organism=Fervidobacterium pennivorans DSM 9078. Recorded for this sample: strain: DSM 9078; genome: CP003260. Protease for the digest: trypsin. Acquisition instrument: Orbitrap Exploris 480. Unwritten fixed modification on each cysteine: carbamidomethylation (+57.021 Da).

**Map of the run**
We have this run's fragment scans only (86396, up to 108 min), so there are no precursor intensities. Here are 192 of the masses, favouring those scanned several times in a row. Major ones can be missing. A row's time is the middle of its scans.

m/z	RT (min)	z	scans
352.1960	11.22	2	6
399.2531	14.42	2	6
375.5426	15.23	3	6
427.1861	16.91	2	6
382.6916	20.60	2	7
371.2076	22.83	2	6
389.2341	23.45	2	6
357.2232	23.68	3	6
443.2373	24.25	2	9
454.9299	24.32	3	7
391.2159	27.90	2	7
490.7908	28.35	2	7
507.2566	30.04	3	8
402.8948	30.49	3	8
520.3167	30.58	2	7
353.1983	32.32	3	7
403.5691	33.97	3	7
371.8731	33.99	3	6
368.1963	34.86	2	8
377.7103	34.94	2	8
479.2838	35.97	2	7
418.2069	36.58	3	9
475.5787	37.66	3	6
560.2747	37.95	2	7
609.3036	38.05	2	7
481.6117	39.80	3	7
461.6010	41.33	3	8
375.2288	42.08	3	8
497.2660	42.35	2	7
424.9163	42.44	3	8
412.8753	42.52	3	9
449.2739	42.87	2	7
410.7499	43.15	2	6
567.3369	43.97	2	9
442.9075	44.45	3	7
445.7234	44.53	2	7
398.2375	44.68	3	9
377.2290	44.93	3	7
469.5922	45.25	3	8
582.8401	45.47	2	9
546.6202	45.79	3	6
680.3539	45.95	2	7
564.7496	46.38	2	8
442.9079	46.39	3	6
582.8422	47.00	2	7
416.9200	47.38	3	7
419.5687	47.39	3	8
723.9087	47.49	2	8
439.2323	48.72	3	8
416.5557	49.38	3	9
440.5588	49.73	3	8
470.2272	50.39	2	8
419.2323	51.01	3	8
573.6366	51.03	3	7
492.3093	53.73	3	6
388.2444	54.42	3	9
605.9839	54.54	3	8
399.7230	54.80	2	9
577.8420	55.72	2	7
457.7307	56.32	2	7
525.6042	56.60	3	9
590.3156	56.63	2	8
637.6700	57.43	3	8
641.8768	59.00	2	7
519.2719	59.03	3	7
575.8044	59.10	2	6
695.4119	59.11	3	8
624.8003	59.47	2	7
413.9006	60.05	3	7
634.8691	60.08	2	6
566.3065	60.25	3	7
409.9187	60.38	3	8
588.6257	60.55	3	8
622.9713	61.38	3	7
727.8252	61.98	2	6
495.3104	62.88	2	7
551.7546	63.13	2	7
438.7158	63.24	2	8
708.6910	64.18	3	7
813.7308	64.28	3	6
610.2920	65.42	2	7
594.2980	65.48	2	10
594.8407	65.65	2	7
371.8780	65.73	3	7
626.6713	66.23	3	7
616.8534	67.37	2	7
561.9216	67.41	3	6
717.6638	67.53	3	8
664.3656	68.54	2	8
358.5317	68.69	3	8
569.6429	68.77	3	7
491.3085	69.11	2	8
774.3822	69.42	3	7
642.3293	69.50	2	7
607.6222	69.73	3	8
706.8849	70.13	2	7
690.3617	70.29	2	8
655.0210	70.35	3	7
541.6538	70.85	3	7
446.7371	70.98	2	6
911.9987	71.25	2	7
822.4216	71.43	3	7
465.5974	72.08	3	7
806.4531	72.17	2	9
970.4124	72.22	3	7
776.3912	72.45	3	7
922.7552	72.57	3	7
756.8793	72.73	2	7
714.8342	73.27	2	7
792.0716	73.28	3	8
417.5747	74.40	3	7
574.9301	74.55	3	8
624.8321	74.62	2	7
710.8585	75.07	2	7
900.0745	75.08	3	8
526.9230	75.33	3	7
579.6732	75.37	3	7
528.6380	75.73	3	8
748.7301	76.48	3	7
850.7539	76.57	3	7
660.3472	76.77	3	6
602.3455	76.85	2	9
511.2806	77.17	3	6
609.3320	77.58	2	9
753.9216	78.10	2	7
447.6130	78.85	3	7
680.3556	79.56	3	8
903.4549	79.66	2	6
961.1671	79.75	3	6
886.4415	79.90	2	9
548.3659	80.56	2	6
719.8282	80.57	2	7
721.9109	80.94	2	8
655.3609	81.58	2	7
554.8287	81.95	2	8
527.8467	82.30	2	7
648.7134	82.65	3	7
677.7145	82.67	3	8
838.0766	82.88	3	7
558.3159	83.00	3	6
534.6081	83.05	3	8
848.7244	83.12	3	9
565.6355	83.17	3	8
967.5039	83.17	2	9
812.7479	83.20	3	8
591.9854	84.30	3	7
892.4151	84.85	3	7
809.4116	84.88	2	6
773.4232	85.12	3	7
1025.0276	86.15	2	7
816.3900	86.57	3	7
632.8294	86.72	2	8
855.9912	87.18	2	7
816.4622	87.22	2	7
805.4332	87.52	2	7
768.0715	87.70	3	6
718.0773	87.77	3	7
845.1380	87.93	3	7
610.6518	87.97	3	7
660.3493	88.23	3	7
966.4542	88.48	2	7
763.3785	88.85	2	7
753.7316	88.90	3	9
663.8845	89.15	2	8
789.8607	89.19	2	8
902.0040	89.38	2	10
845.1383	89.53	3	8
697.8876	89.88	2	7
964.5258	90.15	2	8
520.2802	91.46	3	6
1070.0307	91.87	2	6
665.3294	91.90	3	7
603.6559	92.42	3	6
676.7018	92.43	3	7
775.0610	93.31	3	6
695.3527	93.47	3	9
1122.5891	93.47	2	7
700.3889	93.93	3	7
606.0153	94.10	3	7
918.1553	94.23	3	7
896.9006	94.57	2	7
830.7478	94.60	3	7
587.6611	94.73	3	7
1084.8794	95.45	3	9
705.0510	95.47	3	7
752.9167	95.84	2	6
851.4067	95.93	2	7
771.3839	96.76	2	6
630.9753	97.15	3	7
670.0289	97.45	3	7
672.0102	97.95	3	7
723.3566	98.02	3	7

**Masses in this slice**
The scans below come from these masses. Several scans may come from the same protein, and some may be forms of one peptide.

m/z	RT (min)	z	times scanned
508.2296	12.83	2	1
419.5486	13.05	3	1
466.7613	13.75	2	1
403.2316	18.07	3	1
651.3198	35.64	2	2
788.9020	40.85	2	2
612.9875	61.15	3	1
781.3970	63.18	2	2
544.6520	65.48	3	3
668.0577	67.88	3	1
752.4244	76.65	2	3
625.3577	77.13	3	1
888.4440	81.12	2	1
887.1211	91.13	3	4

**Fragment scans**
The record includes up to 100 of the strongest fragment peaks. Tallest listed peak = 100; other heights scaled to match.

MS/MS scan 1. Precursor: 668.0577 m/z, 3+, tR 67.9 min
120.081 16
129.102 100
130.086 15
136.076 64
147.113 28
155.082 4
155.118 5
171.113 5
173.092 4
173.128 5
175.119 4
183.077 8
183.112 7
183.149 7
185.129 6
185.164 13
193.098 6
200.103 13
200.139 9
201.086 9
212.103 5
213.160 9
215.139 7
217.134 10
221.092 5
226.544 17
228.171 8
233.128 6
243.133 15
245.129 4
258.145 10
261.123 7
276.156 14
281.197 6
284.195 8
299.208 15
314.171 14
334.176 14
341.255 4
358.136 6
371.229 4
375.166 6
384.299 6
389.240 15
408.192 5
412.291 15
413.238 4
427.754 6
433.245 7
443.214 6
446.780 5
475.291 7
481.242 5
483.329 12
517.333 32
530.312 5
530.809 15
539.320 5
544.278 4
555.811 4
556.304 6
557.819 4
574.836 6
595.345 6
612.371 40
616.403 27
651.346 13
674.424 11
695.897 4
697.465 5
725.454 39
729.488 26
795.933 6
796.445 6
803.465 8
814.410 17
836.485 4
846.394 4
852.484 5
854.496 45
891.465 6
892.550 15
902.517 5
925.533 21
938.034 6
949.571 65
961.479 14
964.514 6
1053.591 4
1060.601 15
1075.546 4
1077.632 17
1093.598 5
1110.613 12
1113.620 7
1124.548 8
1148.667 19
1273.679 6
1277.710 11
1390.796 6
Call: KAVIAELEAQGYLVKIEK
Certainty: high, 99%
Assignments: 147.113 y1+, 276.156 y2+, 389.240 y3+, 517.333 y4+, 616.403 y5+, 729.488 y6+, 892.550 y7+, 446.780 y7++, 949.571 y8+, 475.291 y8++, 1077.632 y9+, 539.320 y9++, 1148.667 y10+, 574.836 y10++, 1277.710 y11+, 1390.796 y12+, 695.897 y12++, 795.933 y14++, 852.484 y15++, 200.139 b2+, 299.208 b3+, 412.291 b4+, 483.329 b5+, 612.371 b6+, 725.454 b7+, 854.496 b8+, 427.754 b8++, 925.533 b9+, 1053.591 b10+, 1110.613 b11+, 555.811 b11++, 1273.679 b12+, 129.102 y1-H2O+, 130.086 y1-NH3+, 258.145 y2-H2O+, 371.229 y3-H2O+, 1060.601 y9-NH3+, 530.312 y9-H2O++, 530.809 y9-NH3++, 183.112 b2-NH3+, 281.197 b3-H2O+, 595.345 b6-NH3+, 836.485 b8-H2O+, 1093.598 b11-NH3+, 384.299 a4+, 697.465 a7+, 171.113 int(AV), 173.092 int(AE-CO), 183.077 int(AE-H2O), 185.129 int(IA), 185.164 int(VI-CO), 193.098 int(GY-CO), 200.103 int(AQ), 201.086 int(AE), 213.160 int(VI), 215.139 int(EL-CO), 221.092 int(GY), 228.171 int(VK), 243.133 int(EL), 284.195 int(AVI), 314.171 int(IAE), 334.176 int(GYL), 341.255 int(LVK), 413.238 int(VIAE), 433.245 int(GYLV), 443.214 int(AELE), 136.076 immonium Y
Looks chimeric with: NPYFYGLGNYK, 2+, precursor 668.32. Ions: 212.103 b2+, 375.166 b3+, 481.242 y4+, 651.346 y6+, 814.410 y7+, 961.479 y8+, 1124.548 y9+

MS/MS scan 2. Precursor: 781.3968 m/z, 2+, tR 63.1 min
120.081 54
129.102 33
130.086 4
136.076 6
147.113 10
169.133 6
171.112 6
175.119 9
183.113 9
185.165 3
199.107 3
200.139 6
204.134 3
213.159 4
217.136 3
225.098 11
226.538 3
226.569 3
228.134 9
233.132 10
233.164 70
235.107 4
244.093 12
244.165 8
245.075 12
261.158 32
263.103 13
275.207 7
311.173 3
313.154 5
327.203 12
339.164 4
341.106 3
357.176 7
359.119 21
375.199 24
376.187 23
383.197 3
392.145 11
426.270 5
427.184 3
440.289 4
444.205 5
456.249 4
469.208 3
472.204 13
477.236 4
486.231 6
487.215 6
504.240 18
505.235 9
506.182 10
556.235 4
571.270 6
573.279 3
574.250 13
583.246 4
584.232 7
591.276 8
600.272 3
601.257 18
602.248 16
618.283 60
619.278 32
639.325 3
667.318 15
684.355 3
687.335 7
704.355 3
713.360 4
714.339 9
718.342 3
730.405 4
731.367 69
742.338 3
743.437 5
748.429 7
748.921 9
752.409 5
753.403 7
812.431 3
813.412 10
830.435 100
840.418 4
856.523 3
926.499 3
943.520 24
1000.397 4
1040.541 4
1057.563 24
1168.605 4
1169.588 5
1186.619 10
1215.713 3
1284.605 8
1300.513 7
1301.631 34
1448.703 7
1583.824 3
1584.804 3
Call: IFDENIVINENGGK
Certainty: high, 99%
Assignments: 147.113 y1+, 204.134 y2+, 375.199 y4+, 504.240 y5+, 618.283 y6+, 731.367 y7+, 830.435 y8+, 943.520 y9+, 1057.563 y10+, 1448.703 y13+, 261.158 b2+, 376.187 b3+, 619.278 b5+, 1301.631 b11+, 129.102 y1-H2O+, 130.086 y1-NH3+, 486.231 y5-H2O+, 600.272 y6-H2O+, 713.360 y7-H2O+, 812.431 y8-H2O+, 1168.605 y11-H2O+, 487.215 b4-H2O+, 601.257 b5-H2O+, 602.248 b5-NH3+, 714.339 b6-H2O+, 813.412 b7-H2O+, 926.499 b8-H2O+, 1040.541 b9-H2O+, 1169.588 b10-H2O+, 1284.605 b11-NH3+, 233.164 a2+, 591.276 a5+, 185.165 int(IV-CO), 200.139 int(NI-CO), 213.159 int(IV), 228.134 int(NI), 235.107 int(FD-CO), 244.093 int(EN), 245.075 int(DE), 263.103 int(FD), 327.203 int(NIV), 339.164 int(ENI-H2O), 357.176 int(ENI), 359.119 int(DEN), 392.145 int(FDE), 440.289 int(NIVI), 472.204 int(DENI), 120.081 immonium F

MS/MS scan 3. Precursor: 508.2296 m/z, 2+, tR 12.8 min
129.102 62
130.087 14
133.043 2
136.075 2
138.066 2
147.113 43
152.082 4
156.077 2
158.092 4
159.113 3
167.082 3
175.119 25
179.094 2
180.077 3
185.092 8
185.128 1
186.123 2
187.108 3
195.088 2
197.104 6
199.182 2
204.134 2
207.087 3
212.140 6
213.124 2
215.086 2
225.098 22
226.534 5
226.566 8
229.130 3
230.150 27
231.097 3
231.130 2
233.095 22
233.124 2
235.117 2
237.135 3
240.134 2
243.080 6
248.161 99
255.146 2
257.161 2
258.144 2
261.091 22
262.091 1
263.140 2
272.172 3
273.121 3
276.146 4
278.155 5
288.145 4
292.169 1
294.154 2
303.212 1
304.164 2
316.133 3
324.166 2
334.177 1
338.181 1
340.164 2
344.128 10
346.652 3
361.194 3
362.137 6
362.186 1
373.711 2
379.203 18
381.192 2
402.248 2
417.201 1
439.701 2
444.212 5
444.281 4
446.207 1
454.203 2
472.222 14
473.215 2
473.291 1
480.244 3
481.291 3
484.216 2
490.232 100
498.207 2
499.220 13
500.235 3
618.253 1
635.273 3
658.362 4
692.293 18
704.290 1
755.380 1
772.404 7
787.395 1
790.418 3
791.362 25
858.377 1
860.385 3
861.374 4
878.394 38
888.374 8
Call: HSVGHCYR
Certainty: high, 99%
Assignments: 175.119 y1+, 338.181 y2+, 635.273 y4+, 692.293 y5+, 346.652 y5++, 791.362 y6+, 878.394 y7+, 439.701 y7++, 225.098 b2+, 324.166 b3+, 381.192 b4+, 158.092 y1-NH3+, 860.385 y7-H2O+, 861.374 y7-NH3+, 207.087 b2-H2O+, 500.235 b5-H2O+, 197.104 a2+, 499.220 parent-H2O++, 294.154 int(VGH), 133.043 immonium C(cam), 136.075 immonium Y

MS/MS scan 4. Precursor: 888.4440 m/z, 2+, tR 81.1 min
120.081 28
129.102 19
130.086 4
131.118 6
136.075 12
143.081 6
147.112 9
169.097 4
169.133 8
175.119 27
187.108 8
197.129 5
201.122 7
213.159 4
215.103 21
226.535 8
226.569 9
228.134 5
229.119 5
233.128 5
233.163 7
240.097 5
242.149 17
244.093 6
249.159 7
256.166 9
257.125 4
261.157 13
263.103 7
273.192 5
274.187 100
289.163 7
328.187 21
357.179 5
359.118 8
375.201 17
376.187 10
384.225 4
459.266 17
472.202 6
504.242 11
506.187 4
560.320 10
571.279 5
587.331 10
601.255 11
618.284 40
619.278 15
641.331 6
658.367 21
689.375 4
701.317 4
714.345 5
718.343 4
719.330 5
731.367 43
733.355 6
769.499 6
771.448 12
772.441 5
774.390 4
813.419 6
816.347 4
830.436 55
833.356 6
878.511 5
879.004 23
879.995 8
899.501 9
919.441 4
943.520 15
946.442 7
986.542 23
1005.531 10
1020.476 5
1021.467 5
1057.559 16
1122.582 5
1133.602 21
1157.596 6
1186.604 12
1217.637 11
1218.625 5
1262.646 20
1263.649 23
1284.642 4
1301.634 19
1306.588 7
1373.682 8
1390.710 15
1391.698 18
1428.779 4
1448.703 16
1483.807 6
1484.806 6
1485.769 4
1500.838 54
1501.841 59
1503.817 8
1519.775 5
Compared with scan 2, the neutral mass is about 214.09 Da heavier. The peaks in common include scan 2's y4+, y5+, y6+, y7+, y8+, y9+, y10+ and y13+.
Call: VDIFDENIVINENGGK
Certainty: high, 99%
Assignments: 147.112 y1+, 261.157 y3+, 375.201 y4+, 504.242 y5+, 618.284 y6+, 731.367 y7+, 830.436 y8+, 943.520 y9+, 1057.559 y10+, 1186.604 y11+, 1301.634 y12+, 1448.703 y13+, 215.103 b2+, 328.187 b3+, 719.330 b6+, 129.102 y1-H2O+, 130.086 y1-NH3+, 601.255 y6-NH3+, 714.345 y7-NH3+, 701.317 b6-H2O+, 816.347 b7-NH3+, 187.108 a2+, 357.179 int(ENI), 359.118 int(DEN), 376.187 int(DIF), 472.202 int(DENI), 506.187 int(FDEN), 120.081 immonium F

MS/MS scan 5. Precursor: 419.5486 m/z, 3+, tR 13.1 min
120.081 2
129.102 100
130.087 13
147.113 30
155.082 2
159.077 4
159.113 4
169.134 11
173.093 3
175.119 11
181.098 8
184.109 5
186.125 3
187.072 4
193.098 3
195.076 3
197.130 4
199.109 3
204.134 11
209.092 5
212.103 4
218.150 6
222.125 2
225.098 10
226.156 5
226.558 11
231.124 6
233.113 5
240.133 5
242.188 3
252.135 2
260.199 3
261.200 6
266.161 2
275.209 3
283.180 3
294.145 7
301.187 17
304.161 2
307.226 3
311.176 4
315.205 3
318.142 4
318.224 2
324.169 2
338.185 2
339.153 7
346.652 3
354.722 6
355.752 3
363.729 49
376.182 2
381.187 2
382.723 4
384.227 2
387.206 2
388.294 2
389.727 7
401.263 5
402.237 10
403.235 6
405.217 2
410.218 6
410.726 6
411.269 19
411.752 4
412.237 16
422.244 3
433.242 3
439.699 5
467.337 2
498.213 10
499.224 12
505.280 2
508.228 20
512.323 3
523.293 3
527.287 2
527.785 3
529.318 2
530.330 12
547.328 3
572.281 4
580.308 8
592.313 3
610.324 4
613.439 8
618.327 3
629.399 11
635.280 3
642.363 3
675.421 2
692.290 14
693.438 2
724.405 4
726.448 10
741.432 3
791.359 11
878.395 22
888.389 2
Relative to scan 3, this peptide measures about 241.18 Da heavier. The peaks in common include that scan's y1+, y2+, y4+, y5+, y5++, y6+, y7+ and y7++.
Call: IKHSVGHCYR
Certainty: high, 99%
Assignments: 175.119 y1+, 338.185 y2+, 498.213 y3+, 635.280 y4+, 318.142 y4++, 692.290 y5+, 346.652 y5++, 791.359 y6+, 878.395 y7+, 439.699 y7++, 508.228 y8++, 572.281 y9++, 242.188 b2+, 283.180 b5++, 499.224 y8-H2O++, 547.328 b5-H2O+

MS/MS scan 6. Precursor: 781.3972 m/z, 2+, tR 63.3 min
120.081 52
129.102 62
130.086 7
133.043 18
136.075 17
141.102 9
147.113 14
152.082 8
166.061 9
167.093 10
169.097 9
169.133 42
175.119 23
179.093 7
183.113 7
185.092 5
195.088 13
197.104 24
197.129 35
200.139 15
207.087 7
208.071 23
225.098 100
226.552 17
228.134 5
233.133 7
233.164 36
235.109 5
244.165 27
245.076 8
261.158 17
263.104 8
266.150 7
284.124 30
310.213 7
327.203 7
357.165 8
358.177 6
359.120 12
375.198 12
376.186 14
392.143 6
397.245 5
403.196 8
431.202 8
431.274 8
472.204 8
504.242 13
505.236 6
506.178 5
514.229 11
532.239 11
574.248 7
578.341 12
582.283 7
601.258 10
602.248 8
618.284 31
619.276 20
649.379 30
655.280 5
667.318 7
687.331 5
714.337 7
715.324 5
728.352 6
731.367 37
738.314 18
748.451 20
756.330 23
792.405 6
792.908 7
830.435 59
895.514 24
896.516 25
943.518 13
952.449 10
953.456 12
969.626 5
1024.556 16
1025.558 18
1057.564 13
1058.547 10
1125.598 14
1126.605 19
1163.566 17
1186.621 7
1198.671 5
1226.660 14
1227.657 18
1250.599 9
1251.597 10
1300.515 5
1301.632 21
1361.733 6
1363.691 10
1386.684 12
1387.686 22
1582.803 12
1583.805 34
The same precursor as scan 2 and at about the same time. The peaks in common include that scan's y1+, y4+, y5+, y6+, y7+, y8+, y9+ and y10+.
Call: IFDENIVINENGGK
Certainty: high, 99%
Assignments: 147.113 y1+, 375.198 y4+, 504.242 y5+, 618.284 y6+, 731.367 y7+, 830.435 y8+, 943.518 y9+, 1057.564 y10+, 1186.621 y11+, 261.158 b2+, 376.186 b3+, 505.236 b4+, 619.276 b5+, 1058.547 b9+, 1301.632 b11+, 129.102 y1-H2O+, 130.086 y1-NH3+, 358.177 b3-H2O+, 601.258 b5-H2O+, 602.248 b5-NH3+, 714.337 b6-H2O+, 715.324 b6-NH3+, 233.164 a2+, 327.203 int(NIV), 359.120 int(DEN), 392.143 int(FDE), 472.204 int(DENI), 120.081 immonium F

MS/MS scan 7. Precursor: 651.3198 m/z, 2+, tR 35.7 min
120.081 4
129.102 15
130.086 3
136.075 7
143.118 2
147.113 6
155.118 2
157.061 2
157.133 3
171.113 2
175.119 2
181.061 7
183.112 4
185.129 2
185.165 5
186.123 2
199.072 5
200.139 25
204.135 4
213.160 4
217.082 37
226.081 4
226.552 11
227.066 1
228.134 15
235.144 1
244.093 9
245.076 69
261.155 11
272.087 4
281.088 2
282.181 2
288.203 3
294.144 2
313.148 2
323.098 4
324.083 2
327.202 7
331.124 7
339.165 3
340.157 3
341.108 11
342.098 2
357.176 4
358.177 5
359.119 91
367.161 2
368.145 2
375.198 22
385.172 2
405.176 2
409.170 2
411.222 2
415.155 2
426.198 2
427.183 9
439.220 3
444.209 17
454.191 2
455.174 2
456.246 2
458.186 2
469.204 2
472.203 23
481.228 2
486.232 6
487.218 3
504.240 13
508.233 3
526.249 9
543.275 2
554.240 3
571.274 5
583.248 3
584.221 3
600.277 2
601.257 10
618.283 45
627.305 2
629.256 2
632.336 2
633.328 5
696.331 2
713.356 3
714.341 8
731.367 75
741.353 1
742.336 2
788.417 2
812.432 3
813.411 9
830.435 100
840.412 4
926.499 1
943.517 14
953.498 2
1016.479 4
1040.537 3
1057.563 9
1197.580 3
Relative to scan 2, this peptide measures about 260.15 Da lighter. Recurring here: that scan's y2+, y4+, y5+, y6+, y7+, y8+, y9+ and y10+. Moved by the same mass: that scan's b5+ to 359.119 (b3+ here).
Call: DENIVINENGGK
Certainty: high, 99%
Assignments: 147.113 y1+, 204.135 y2+, 261.155 y3+, 375.198 y4+, 504.240 y5+, 618.283 y6+, 731.367 y7+, 830.435 y8+, 943.517 y9+, 1057.563 y10+, 245.076 b2+, 359.119 b3+, 472.203 b4+, 571.274 b5+, 129.102 y1-H2O+, 130.086 y1-NH3+, 186.123 y2-H2O+, 486.232 y5-H2O+, 487.218 y5-NH3+, 600.277 y6-H2O+, 601.257 y6-NH3+, 713.356 y7-H2O+, 714.341 y7-NH3+, 812.432 y8-H2O+, 813.411 y8-NH3+, 926.499 y9-NH3+, 1040.537 y10-NH3+, 227.066 b2-H2O+, 341.108 b3-H2O+, 454.191 b4-H2O+, 455.174 b4-NH3+, 554.240 b5-NH3+, 217.082 a2+, 331.124 a3+, 444.209 a4+, 543.275 a5+, 185.165 int(IV-CO), 200.139 int(NI-CO), 213.160 int(IV), 226.081 int(EN-H2O), 228.134 int(NI), 244.093 int(EN), 327.202 int(NIV), 339.165 int(ENI-H2O), 357.176 int(ENI), 415.155 int(NENG), 456.246 int(ENIV)

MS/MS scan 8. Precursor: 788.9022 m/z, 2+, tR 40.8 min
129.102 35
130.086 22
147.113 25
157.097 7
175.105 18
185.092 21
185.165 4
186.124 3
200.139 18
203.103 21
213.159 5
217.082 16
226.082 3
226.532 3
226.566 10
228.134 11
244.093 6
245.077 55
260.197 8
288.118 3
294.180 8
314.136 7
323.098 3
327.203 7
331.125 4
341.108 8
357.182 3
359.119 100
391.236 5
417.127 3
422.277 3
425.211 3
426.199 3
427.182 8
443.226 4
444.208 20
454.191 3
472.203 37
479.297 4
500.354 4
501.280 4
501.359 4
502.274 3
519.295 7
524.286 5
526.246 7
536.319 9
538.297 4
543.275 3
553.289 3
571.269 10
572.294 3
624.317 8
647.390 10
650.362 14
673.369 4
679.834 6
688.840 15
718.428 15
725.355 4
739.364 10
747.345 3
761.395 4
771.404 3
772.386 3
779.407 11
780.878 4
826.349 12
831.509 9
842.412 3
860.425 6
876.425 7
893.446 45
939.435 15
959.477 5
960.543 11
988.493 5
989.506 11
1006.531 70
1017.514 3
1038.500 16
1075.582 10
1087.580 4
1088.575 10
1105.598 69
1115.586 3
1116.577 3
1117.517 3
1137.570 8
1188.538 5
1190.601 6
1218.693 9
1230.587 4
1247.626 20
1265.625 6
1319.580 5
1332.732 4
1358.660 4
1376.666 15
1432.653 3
Against scan 7, this peptide measures about 275.16 Da heavier. Shared peaks include scan 7's b2+, b3+, b4+, b5+ and y1+. Shifted by that mass: scan 7's y2+ to 479.297 (y4+ here), y3+ to 536.319 (y5+ here), y4+ to 650.362 (y6+ here), y5+ to 779.407 (y7+ here), y6+ to 893.446 (y8+ here).
Call: DENIVINENGGKFK
Certainty: high, 99%
Assignments: 147.113 y1+, 294.180 y2+, 422.277 y3+, 479.297 y4+, 536.319 y5+, 650.362 y6+, 779.407 y7+, 893.446 y8+, 1006.531 y9+, 1105.598 y10+, 1218.693 y11+, 1332.732 y12+, 245.077 b2+, 359.119 b3+, 472.203 b4+, 571.269 b5+, 129.102 y1-H2O+, 130.086 y1-NH3+, 519.295 y5-NH3+, 761.395 y7-H2O+, 876.425 y8-NH3+, 989.506 y9-NH3+, 1087.580 y10-H2O+, 1088.575 y10-NH3+, 341.108 b3-H2O+, 454.191 b4-H2O+, 217.082 a2+, 331.125 a3+, 444.208 a4+, 543.275 a5+, 185.165 int(IV-CO), 186.124 int(GK), 200.139 int(NI-CO), 213.159 int(IV), 226.082 int(EN-H2O), 228.134 int(NI), 244.093 int(EN), 327.203 int(NIV)

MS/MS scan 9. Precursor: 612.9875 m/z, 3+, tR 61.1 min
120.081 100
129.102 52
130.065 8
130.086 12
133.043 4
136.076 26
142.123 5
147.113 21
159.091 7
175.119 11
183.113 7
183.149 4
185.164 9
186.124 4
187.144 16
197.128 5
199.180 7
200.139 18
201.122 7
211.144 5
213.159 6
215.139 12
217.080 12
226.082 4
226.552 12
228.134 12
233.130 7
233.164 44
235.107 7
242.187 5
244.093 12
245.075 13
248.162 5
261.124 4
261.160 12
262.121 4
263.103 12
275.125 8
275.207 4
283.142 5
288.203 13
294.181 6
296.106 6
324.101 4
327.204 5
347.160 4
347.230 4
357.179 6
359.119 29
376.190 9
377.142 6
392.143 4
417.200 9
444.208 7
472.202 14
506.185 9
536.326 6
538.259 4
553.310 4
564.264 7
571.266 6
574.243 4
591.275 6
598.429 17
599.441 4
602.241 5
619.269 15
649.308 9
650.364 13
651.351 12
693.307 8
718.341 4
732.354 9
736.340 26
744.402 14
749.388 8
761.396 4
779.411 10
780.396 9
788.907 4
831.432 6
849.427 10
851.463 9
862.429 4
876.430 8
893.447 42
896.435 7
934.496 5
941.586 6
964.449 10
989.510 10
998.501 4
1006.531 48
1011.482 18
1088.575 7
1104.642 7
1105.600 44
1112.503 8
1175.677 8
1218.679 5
Compared with scan 8, this peptide measures about 260.15 Da heavier. Shared peaks include that scan's y2+, y5+, y6+, y7+, y8+, y9+, y10+ and y11+. Shifted by that mass: scan 8's b3+ to 619.269 (b5+ here), b4+ to 732.354 (b6+ here), b5+ to 831.432 (b7+ here).
Call: IFDENIVINENGGKFK
Certainty: high, 99%
Assignments: 147.113 y1+, 294.181 y2+, 536.326 y5+, 650.364 y6+, 779.411 y7+, 893.447 y8+, 1006.531 y9+, 1105.600 y10+, 553.310 y10++, 1218.679 y11+, 788.907 y14++, 862.429 y15++, 261.160 b2+, 376.190 b3+, 619.269 b5+, 732.354 b6+, 831.432 b7+, 129.102 y1-H2O+, 130.086 y1-NH3+, 761.396 y7-H2O+, 876.430 y8-NH3+, 989.510 y9-NH3+, 1088.575 y10-NH3+, 780.396 y14-NH3++, 602.241 b5-NH3+, 233.164 a2+, 591.275 a5+, 185.164 int(IV-CO), 186.124 int(GK), 200.139 int(NI-CO), 213.159 int(IV), 217.080 int(DE-CO), 226.082 int(EN-H2O), 228.134 int(NI), 235.107 int(FD-CO), 244.093 int(EN), 245.075 int(DE), 263.103 int(FD), 327.204 int(NIV), 357.179 int(ENI), 359.119 int(DEN), 392.143 int(FDE), 472.202 int(DENI), 506.185 int(FDEN), 120.081 immonium F

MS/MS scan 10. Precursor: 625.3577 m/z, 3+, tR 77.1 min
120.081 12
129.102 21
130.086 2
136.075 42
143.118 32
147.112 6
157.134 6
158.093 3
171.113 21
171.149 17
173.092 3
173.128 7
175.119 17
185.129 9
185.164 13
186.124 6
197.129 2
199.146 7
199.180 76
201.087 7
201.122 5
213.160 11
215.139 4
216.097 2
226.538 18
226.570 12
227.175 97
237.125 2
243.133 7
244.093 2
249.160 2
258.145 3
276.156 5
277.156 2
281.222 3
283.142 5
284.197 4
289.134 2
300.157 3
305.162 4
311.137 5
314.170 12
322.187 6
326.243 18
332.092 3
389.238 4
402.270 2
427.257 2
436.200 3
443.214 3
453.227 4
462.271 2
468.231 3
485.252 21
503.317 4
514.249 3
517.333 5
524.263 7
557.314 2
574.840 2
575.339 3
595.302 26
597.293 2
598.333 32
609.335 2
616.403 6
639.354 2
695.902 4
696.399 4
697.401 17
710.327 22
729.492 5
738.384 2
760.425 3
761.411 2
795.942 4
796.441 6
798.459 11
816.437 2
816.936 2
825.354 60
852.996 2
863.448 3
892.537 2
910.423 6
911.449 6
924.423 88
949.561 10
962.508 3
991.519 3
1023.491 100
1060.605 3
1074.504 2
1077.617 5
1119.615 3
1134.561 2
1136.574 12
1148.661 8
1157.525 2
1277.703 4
Against scan 1, this peptide measures about 128.10 Da lighter. Shared peaks include that scan's y7+, y8+, y9+, y10+, y10++, y11+, y12++ and y14++. Shifted by that mass: scan 1's b3+ to 171.113 (b2+ here), b4+ to 284.197 (b3+ here).
Call: AVIAELEAQGYLVKIEK
Certainty: high, 99%
Assignments: 147.112 y1+, 276.156 y2+, 389.238 y3+, 517.333 y4+, 616.403 y5+, 729.492 y6+, 892.537 y7+, 949.561 y8+, 1077.617 y9+, 1148.661 y10+, 574.840 y10++, 1277.703 y11+, 639.354 y11++, 695.902 y12++, 760.425 y13++, 795.942 y14++, 171.113 b2+, 284.197 b3+, 129.102 y1-H2O+, 130.086 y1-NH3+, 258.145 y2-H2O+, 1060.605 y9-NH3+, 143.118 a2+, 136.075 immonium Y, 575.339 y10++ isotope, 696.399 y12++ isotope, 796.441 y14++ isotope
Looks chimeric with: ILVVDDAAFMR, 2+, precursor 625.33. Ions: 175.119 y1+, 227.175 b2+, 326.243 b3+, 453.227 y3+, 524.263 y4+, 595.302 y5+, 710.327 y6+, 825.354 y7+, 924.423 y8+, 1023.491 y9+, 1136.574 y10+

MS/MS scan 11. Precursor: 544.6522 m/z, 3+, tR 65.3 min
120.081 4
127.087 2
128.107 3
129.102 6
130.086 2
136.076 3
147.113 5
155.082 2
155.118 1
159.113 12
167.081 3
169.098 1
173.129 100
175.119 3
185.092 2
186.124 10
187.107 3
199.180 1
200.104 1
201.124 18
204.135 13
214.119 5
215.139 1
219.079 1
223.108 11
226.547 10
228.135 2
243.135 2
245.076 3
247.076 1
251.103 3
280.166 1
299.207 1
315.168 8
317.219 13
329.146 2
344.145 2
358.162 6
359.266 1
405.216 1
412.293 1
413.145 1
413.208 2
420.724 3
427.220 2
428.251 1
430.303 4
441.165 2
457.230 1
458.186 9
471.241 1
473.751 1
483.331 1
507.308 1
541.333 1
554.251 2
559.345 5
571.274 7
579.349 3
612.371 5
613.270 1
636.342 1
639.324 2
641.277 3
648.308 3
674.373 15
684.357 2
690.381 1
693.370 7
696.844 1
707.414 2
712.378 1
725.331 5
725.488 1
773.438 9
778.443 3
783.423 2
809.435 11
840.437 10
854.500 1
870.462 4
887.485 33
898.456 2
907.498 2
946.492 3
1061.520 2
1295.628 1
Relative to scan 1, the neutral mass is about 370.22 Da lighter. Recurring here: that scan's b3+, b4+, b5+, b6+, b8+ and y1+. Shifted by that mass: that scan's y6+ to 359.266 (y3+ here), y8+ to 579.349 (y5+ here), y9+ to 707.414 (y6+ here), y10+ to 778.443 (y7+ here), y11+ to 907.498 (y8+ here).
Call: KAVIAELEAQGYLVK
Certainty: fairly high, 90%
Assignments: 147.113 y1+, 359.266 y3+, 579.349 y5+, 707.414 y6+, 778.443 y7+, 907.498 y8+, 299.207 b3+, 412.293 b4+, 483.331 b5+, 612.371 b6+, 854.500 b8+, 129.102 y1-H2O+, 130.086 y1-NH3+, 690.381 y6-NH3+, 136.076 immonium Y
Looks chimeric with: SINVDEIIGK, 2+, precursor 544.30. Ions: 201.124 b2+, 204.135 y2+, 315.168 b3+, 317.219 y3+, 430.303 y4+, 559.345 y5+, 674.373 y6+, 773.438 y7+, 887.485 y8+

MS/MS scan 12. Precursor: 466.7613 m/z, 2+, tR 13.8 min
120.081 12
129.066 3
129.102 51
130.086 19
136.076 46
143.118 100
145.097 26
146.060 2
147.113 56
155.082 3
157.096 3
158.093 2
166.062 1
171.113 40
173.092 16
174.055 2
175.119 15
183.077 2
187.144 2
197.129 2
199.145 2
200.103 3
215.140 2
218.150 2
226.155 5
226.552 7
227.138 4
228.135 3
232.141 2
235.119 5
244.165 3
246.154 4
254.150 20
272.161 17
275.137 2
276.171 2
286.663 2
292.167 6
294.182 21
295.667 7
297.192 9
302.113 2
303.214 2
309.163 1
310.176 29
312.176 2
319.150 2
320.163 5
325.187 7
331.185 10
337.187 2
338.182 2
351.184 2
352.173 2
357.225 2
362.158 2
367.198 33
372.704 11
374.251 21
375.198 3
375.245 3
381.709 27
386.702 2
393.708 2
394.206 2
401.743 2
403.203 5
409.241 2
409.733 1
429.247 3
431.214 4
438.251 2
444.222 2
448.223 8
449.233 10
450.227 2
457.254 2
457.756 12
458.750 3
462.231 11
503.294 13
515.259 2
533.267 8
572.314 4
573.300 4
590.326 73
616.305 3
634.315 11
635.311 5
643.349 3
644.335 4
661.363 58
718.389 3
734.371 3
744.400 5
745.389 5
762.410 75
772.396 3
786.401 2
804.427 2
Call: GLTASEARK
Certainty: high, 99%
Assignments: 147.113 y1+, 303.214 y2+, 374.251 y3+, 503.294 y4+, 590.326 y5+, 295.667 y5++, 661.363 y6+, 331.185 y6++, 762.410 y7+, 381.709 y7++, 438.251 y8++, 171.113 b2+, 272.161 b3+, 393.708 b8++, 129.102 y1-H2O+, 130.086 y1-NH3+, 357.225 y3-NH3+, 572.314 y5-H2O+, 573.300 y5-NH3+, 286.663 y5-H2O++, 643.349 y6-H2O+, 644.335 y6-NH3+, 744.400 y7-H2O+, 745.389 y7-NH3+, 372.704 y7-H2O++, 429.247 y8-H2O++, 254.150 b3-H2O+, 325.187 b4-H2O+, 143.118 a2+, 244.165 a3+, 457.756 parent-H2O++, 145.097 int(TA-CO), 155.082 int(TA-H2O), 173.092 int(TA), 187.144 int(LT-CO), 197.129 int(LT-H2O), 215.140 int(LT), 444.222 int(SEAR)

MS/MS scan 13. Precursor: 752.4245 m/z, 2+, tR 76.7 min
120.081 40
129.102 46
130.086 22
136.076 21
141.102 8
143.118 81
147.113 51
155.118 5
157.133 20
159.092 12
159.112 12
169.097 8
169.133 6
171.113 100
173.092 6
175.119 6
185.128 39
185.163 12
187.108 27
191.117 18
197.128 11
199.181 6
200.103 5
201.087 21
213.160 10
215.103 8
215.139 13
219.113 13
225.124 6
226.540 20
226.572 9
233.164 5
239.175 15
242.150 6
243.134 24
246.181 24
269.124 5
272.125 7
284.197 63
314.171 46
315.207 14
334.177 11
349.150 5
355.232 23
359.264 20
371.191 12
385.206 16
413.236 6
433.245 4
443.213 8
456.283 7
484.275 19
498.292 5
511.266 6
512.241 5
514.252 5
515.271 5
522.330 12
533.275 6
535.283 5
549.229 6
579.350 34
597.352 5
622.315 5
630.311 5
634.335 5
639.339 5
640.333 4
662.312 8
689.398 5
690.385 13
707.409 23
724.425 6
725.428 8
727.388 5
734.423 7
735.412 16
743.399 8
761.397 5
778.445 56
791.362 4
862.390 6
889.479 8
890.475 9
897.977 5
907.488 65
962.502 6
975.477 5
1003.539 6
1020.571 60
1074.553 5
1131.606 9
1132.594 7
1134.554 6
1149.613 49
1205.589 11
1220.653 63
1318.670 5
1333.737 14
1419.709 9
Relative to scan 11, the neutral mass is about 128.10 Da lighter. Shared peaks include that scan's y1+, y3+, y5+, y6+, y7+ and y8+. Moved by the same mass: that scan's b3+ to 171.113 (b2+ here), b4+ to 284.197 (b3+ here), b5+ to 355.232 (b4+ here), b6+ to 484.275 (b5+ here).
Call: AVIAELEAQGYLVK
Certainty: high, 99%
Assignments: 147.113 y1+, 246.181 y2+, 359.264 y3+, 522.330 y4+, 579.350 y5+, 707.409 y6+, 778.445 y7+, 907.488 y8+, 1020.571 y9+, 1149.613 y10+, 1220.653 y11+, 1333.737 y12+, 171.113 b2+, 284.197 b3+, 355.232 b4+, 484.275 b5+, 129.102 y1-H2O+, 130.086 y1-NH3+, 690.385 y6-NH3+, 889.479 y8-H2O+, 1003.539 y9-NH3+, 1131.606 y10-H2O+, 1132.594 y10-NH3+, 143.118 a2+, 456.283 a5+, 157.133 int(IA-CO), 173.092 int(AE-CO), 185.128 int(IA), 185.163 int(VI-CO), 200.103 int(AQ), 201.087 int(AE), 213.160 int(VI), 215.139 int(EL-CO), 225.124 int(EL-H2O), 243.134 int(EL), 314.171 int(IAE), 334.177 int(GYL), 349.150 int(QGY), 433.245 int(GYLV), 443.213 int(AELE), 136.076 immonium Y, 890.475 y8-H2O+ isotope

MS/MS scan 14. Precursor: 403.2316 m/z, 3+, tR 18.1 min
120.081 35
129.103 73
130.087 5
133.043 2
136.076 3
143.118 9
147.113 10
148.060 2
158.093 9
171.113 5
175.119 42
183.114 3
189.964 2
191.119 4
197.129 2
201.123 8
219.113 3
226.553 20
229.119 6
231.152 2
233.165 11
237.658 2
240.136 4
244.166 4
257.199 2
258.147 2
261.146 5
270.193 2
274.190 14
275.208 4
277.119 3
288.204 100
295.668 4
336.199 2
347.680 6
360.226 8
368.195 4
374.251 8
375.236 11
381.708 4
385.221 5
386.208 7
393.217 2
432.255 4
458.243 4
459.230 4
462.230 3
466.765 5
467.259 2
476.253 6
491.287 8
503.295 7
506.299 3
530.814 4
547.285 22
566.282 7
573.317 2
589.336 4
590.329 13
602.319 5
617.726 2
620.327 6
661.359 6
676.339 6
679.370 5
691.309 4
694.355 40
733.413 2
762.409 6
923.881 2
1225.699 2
Compared with scan 12, the neutral mass is about 275.16 Da heavier. Shared peaks include that scan's y1+, y3+, y4+, y5+, y5++, y6+, y7+ and y7++.
Call: FKGLTASEARK
Certainty: high, 99%
Assignments: 147.113 y1+, 374.251 y3+, 503.295 y4+, 590.329 y5+, 295.668 y5++, 661.359 y6+, 762.409 y7+, 381.708 y7++, 466.765 y9++, 530.814 y10++, 129.103 y1-H2O+, 130.087 y1-NH3+, 458.243 y9-NH3++, 158.093 b3-H2O++, 120.081 immonium F

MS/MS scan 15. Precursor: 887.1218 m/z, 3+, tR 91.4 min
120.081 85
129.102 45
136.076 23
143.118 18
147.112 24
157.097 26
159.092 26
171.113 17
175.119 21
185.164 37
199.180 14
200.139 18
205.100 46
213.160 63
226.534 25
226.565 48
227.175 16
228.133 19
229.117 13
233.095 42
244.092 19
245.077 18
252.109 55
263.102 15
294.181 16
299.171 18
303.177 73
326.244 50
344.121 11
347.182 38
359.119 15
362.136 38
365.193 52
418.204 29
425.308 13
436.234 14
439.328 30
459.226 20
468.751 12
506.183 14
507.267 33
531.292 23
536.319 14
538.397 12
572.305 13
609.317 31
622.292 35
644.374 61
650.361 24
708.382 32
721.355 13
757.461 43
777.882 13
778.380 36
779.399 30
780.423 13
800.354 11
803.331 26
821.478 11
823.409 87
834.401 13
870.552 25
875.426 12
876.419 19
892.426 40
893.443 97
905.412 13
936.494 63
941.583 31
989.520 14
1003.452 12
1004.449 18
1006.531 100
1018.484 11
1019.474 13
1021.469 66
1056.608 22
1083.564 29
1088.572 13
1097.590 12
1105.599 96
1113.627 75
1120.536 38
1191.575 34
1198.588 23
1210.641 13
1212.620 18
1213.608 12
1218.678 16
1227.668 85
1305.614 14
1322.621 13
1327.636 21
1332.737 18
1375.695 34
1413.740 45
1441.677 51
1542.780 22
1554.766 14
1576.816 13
Compared with scan 9, this peptide measures about 822.40 Da heavier. Shared peaks include scan 9's y2+, y5+, y6+, y7+, y8+, y9+, y10+ and y11+. Shifted by that mass: that scan's b2+ to 1083.564 (b9+ here), b3+ to 1198.588 (b10+ here), b5+ to 1441.677 (b12+ here), b6+ to 1554.766 (b13+ here).
Call: HNLPFVDIFDENIVINENGGKFK
Certainty: high, 99%
Assignments: 147.112 y1+, 294.181 y2+, 536.319 y5+, 650.361 y6+, 779.399 y7+, 893.443 y8+, 1006.531 y9+, 1105.599 y10+, 1218.678 y11+, 1332.737 y12+, 252.109 b2+, 365.193 b3+, 609.317 b5+, 708.382 b6+, 823.409 b7+, 936.494 b8+, 468.751 b8++, 1083.564 b9+, 1198.588 b10+, 1327.636 b11+, 1441.677 b12+, 1554.766 b13+, 777.882 b13++, 129.102 y1-H2O+, 876.419 y8-NH3+, 1088.572 y10-NH3+, 347.182 b3-H2O+, 359.119 int(DEN), 459.226 int(PFVD), 572.305 int(PFVDI), 120.081 immonium F
Looks chimeric with: VLIIVGGTQINNDMAVENGVDAGFGR, 3+, precursor 887.12. Ions: 175.119 y1+, 213.160 b2+, 326.244 b3+, 439.328 b4+, 507.267 y5+, 538.397 b5+, 622.292 y6+, 778.380 y8+, 892.426 y9+, 1021.469 y10+, 1120.536 y11+, 1191.575 y12+, 1322.621 y13+

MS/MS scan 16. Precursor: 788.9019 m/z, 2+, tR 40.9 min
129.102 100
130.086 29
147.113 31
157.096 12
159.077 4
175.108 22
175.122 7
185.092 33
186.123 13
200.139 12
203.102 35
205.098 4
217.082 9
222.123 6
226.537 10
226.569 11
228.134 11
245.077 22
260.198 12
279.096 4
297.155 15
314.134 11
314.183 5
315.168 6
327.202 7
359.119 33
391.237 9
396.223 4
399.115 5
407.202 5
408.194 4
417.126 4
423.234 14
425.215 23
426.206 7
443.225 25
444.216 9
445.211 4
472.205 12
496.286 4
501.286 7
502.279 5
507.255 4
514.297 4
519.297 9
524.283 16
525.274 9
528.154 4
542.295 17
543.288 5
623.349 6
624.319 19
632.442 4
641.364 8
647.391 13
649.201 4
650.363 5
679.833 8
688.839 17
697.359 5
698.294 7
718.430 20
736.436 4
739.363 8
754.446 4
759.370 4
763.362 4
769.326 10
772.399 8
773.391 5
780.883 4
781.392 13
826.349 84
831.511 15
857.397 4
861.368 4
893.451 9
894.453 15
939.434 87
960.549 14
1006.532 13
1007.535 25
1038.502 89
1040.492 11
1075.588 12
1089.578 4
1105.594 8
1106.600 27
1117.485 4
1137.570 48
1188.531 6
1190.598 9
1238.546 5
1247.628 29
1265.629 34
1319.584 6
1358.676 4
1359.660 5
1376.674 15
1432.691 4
Same precursor as scan 8 and at about the same time. The peaks in common include scan 8's b2+, b3+, b4+, y1+, y6+, y8+, y9+ and y10+.
Call: DENIVINENGGKFK
Certainty: fairly high, 85%
Assignments: 147.113 y1+, 650.363 y6+, 893.451 y8+, 1006.532 y9+, 1105.594 y10+, 245.077 b2+, 359.119 b3+, 472.205 b4+, 129.102 y1-H2O+, 130.086 y1-NH3+, 519.297 y5-NH3+, 217.082 a2+

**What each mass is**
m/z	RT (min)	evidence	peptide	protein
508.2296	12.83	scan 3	HSVGHCYR	valS
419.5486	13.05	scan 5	IKHSVGHCYR	valS
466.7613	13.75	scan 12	GLTASEARK	valS
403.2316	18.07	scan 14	FKGLTASEARK	valS
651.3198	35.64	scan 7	DENIVINENGGK	valS
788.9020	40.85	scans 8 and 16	DENIVINENGGKFK	valS
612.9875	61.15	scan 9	IFDENIVINENGGKFK	valS
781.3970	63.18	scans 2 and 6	IFDENIVINENGGK	valS
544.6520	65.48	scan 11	KAVIAELEAQGYLVK	valS
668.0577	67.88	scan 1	KAVIAELEAQGYLVKIEK	valS
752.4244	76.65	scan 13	AVIAELEAQGYLVK	valS
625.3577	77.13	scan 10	AVIAELEAQGYLVKIEK	valS
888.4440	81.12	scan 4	VDIFDENIVINENGGK	valS
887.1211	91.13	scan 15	HNLPFVDIFDENIVINENGGKFK	valS

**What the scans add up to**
- Scans 1, 2, 3, 4, 5, 6, 7, 8, 9, 10, 11, 12, 13, 14, 15 and 16: 14 peptides of Valine--tRNA ligase (valS, H9UBI1). These scans cover residues 286-344 of its 867 residues.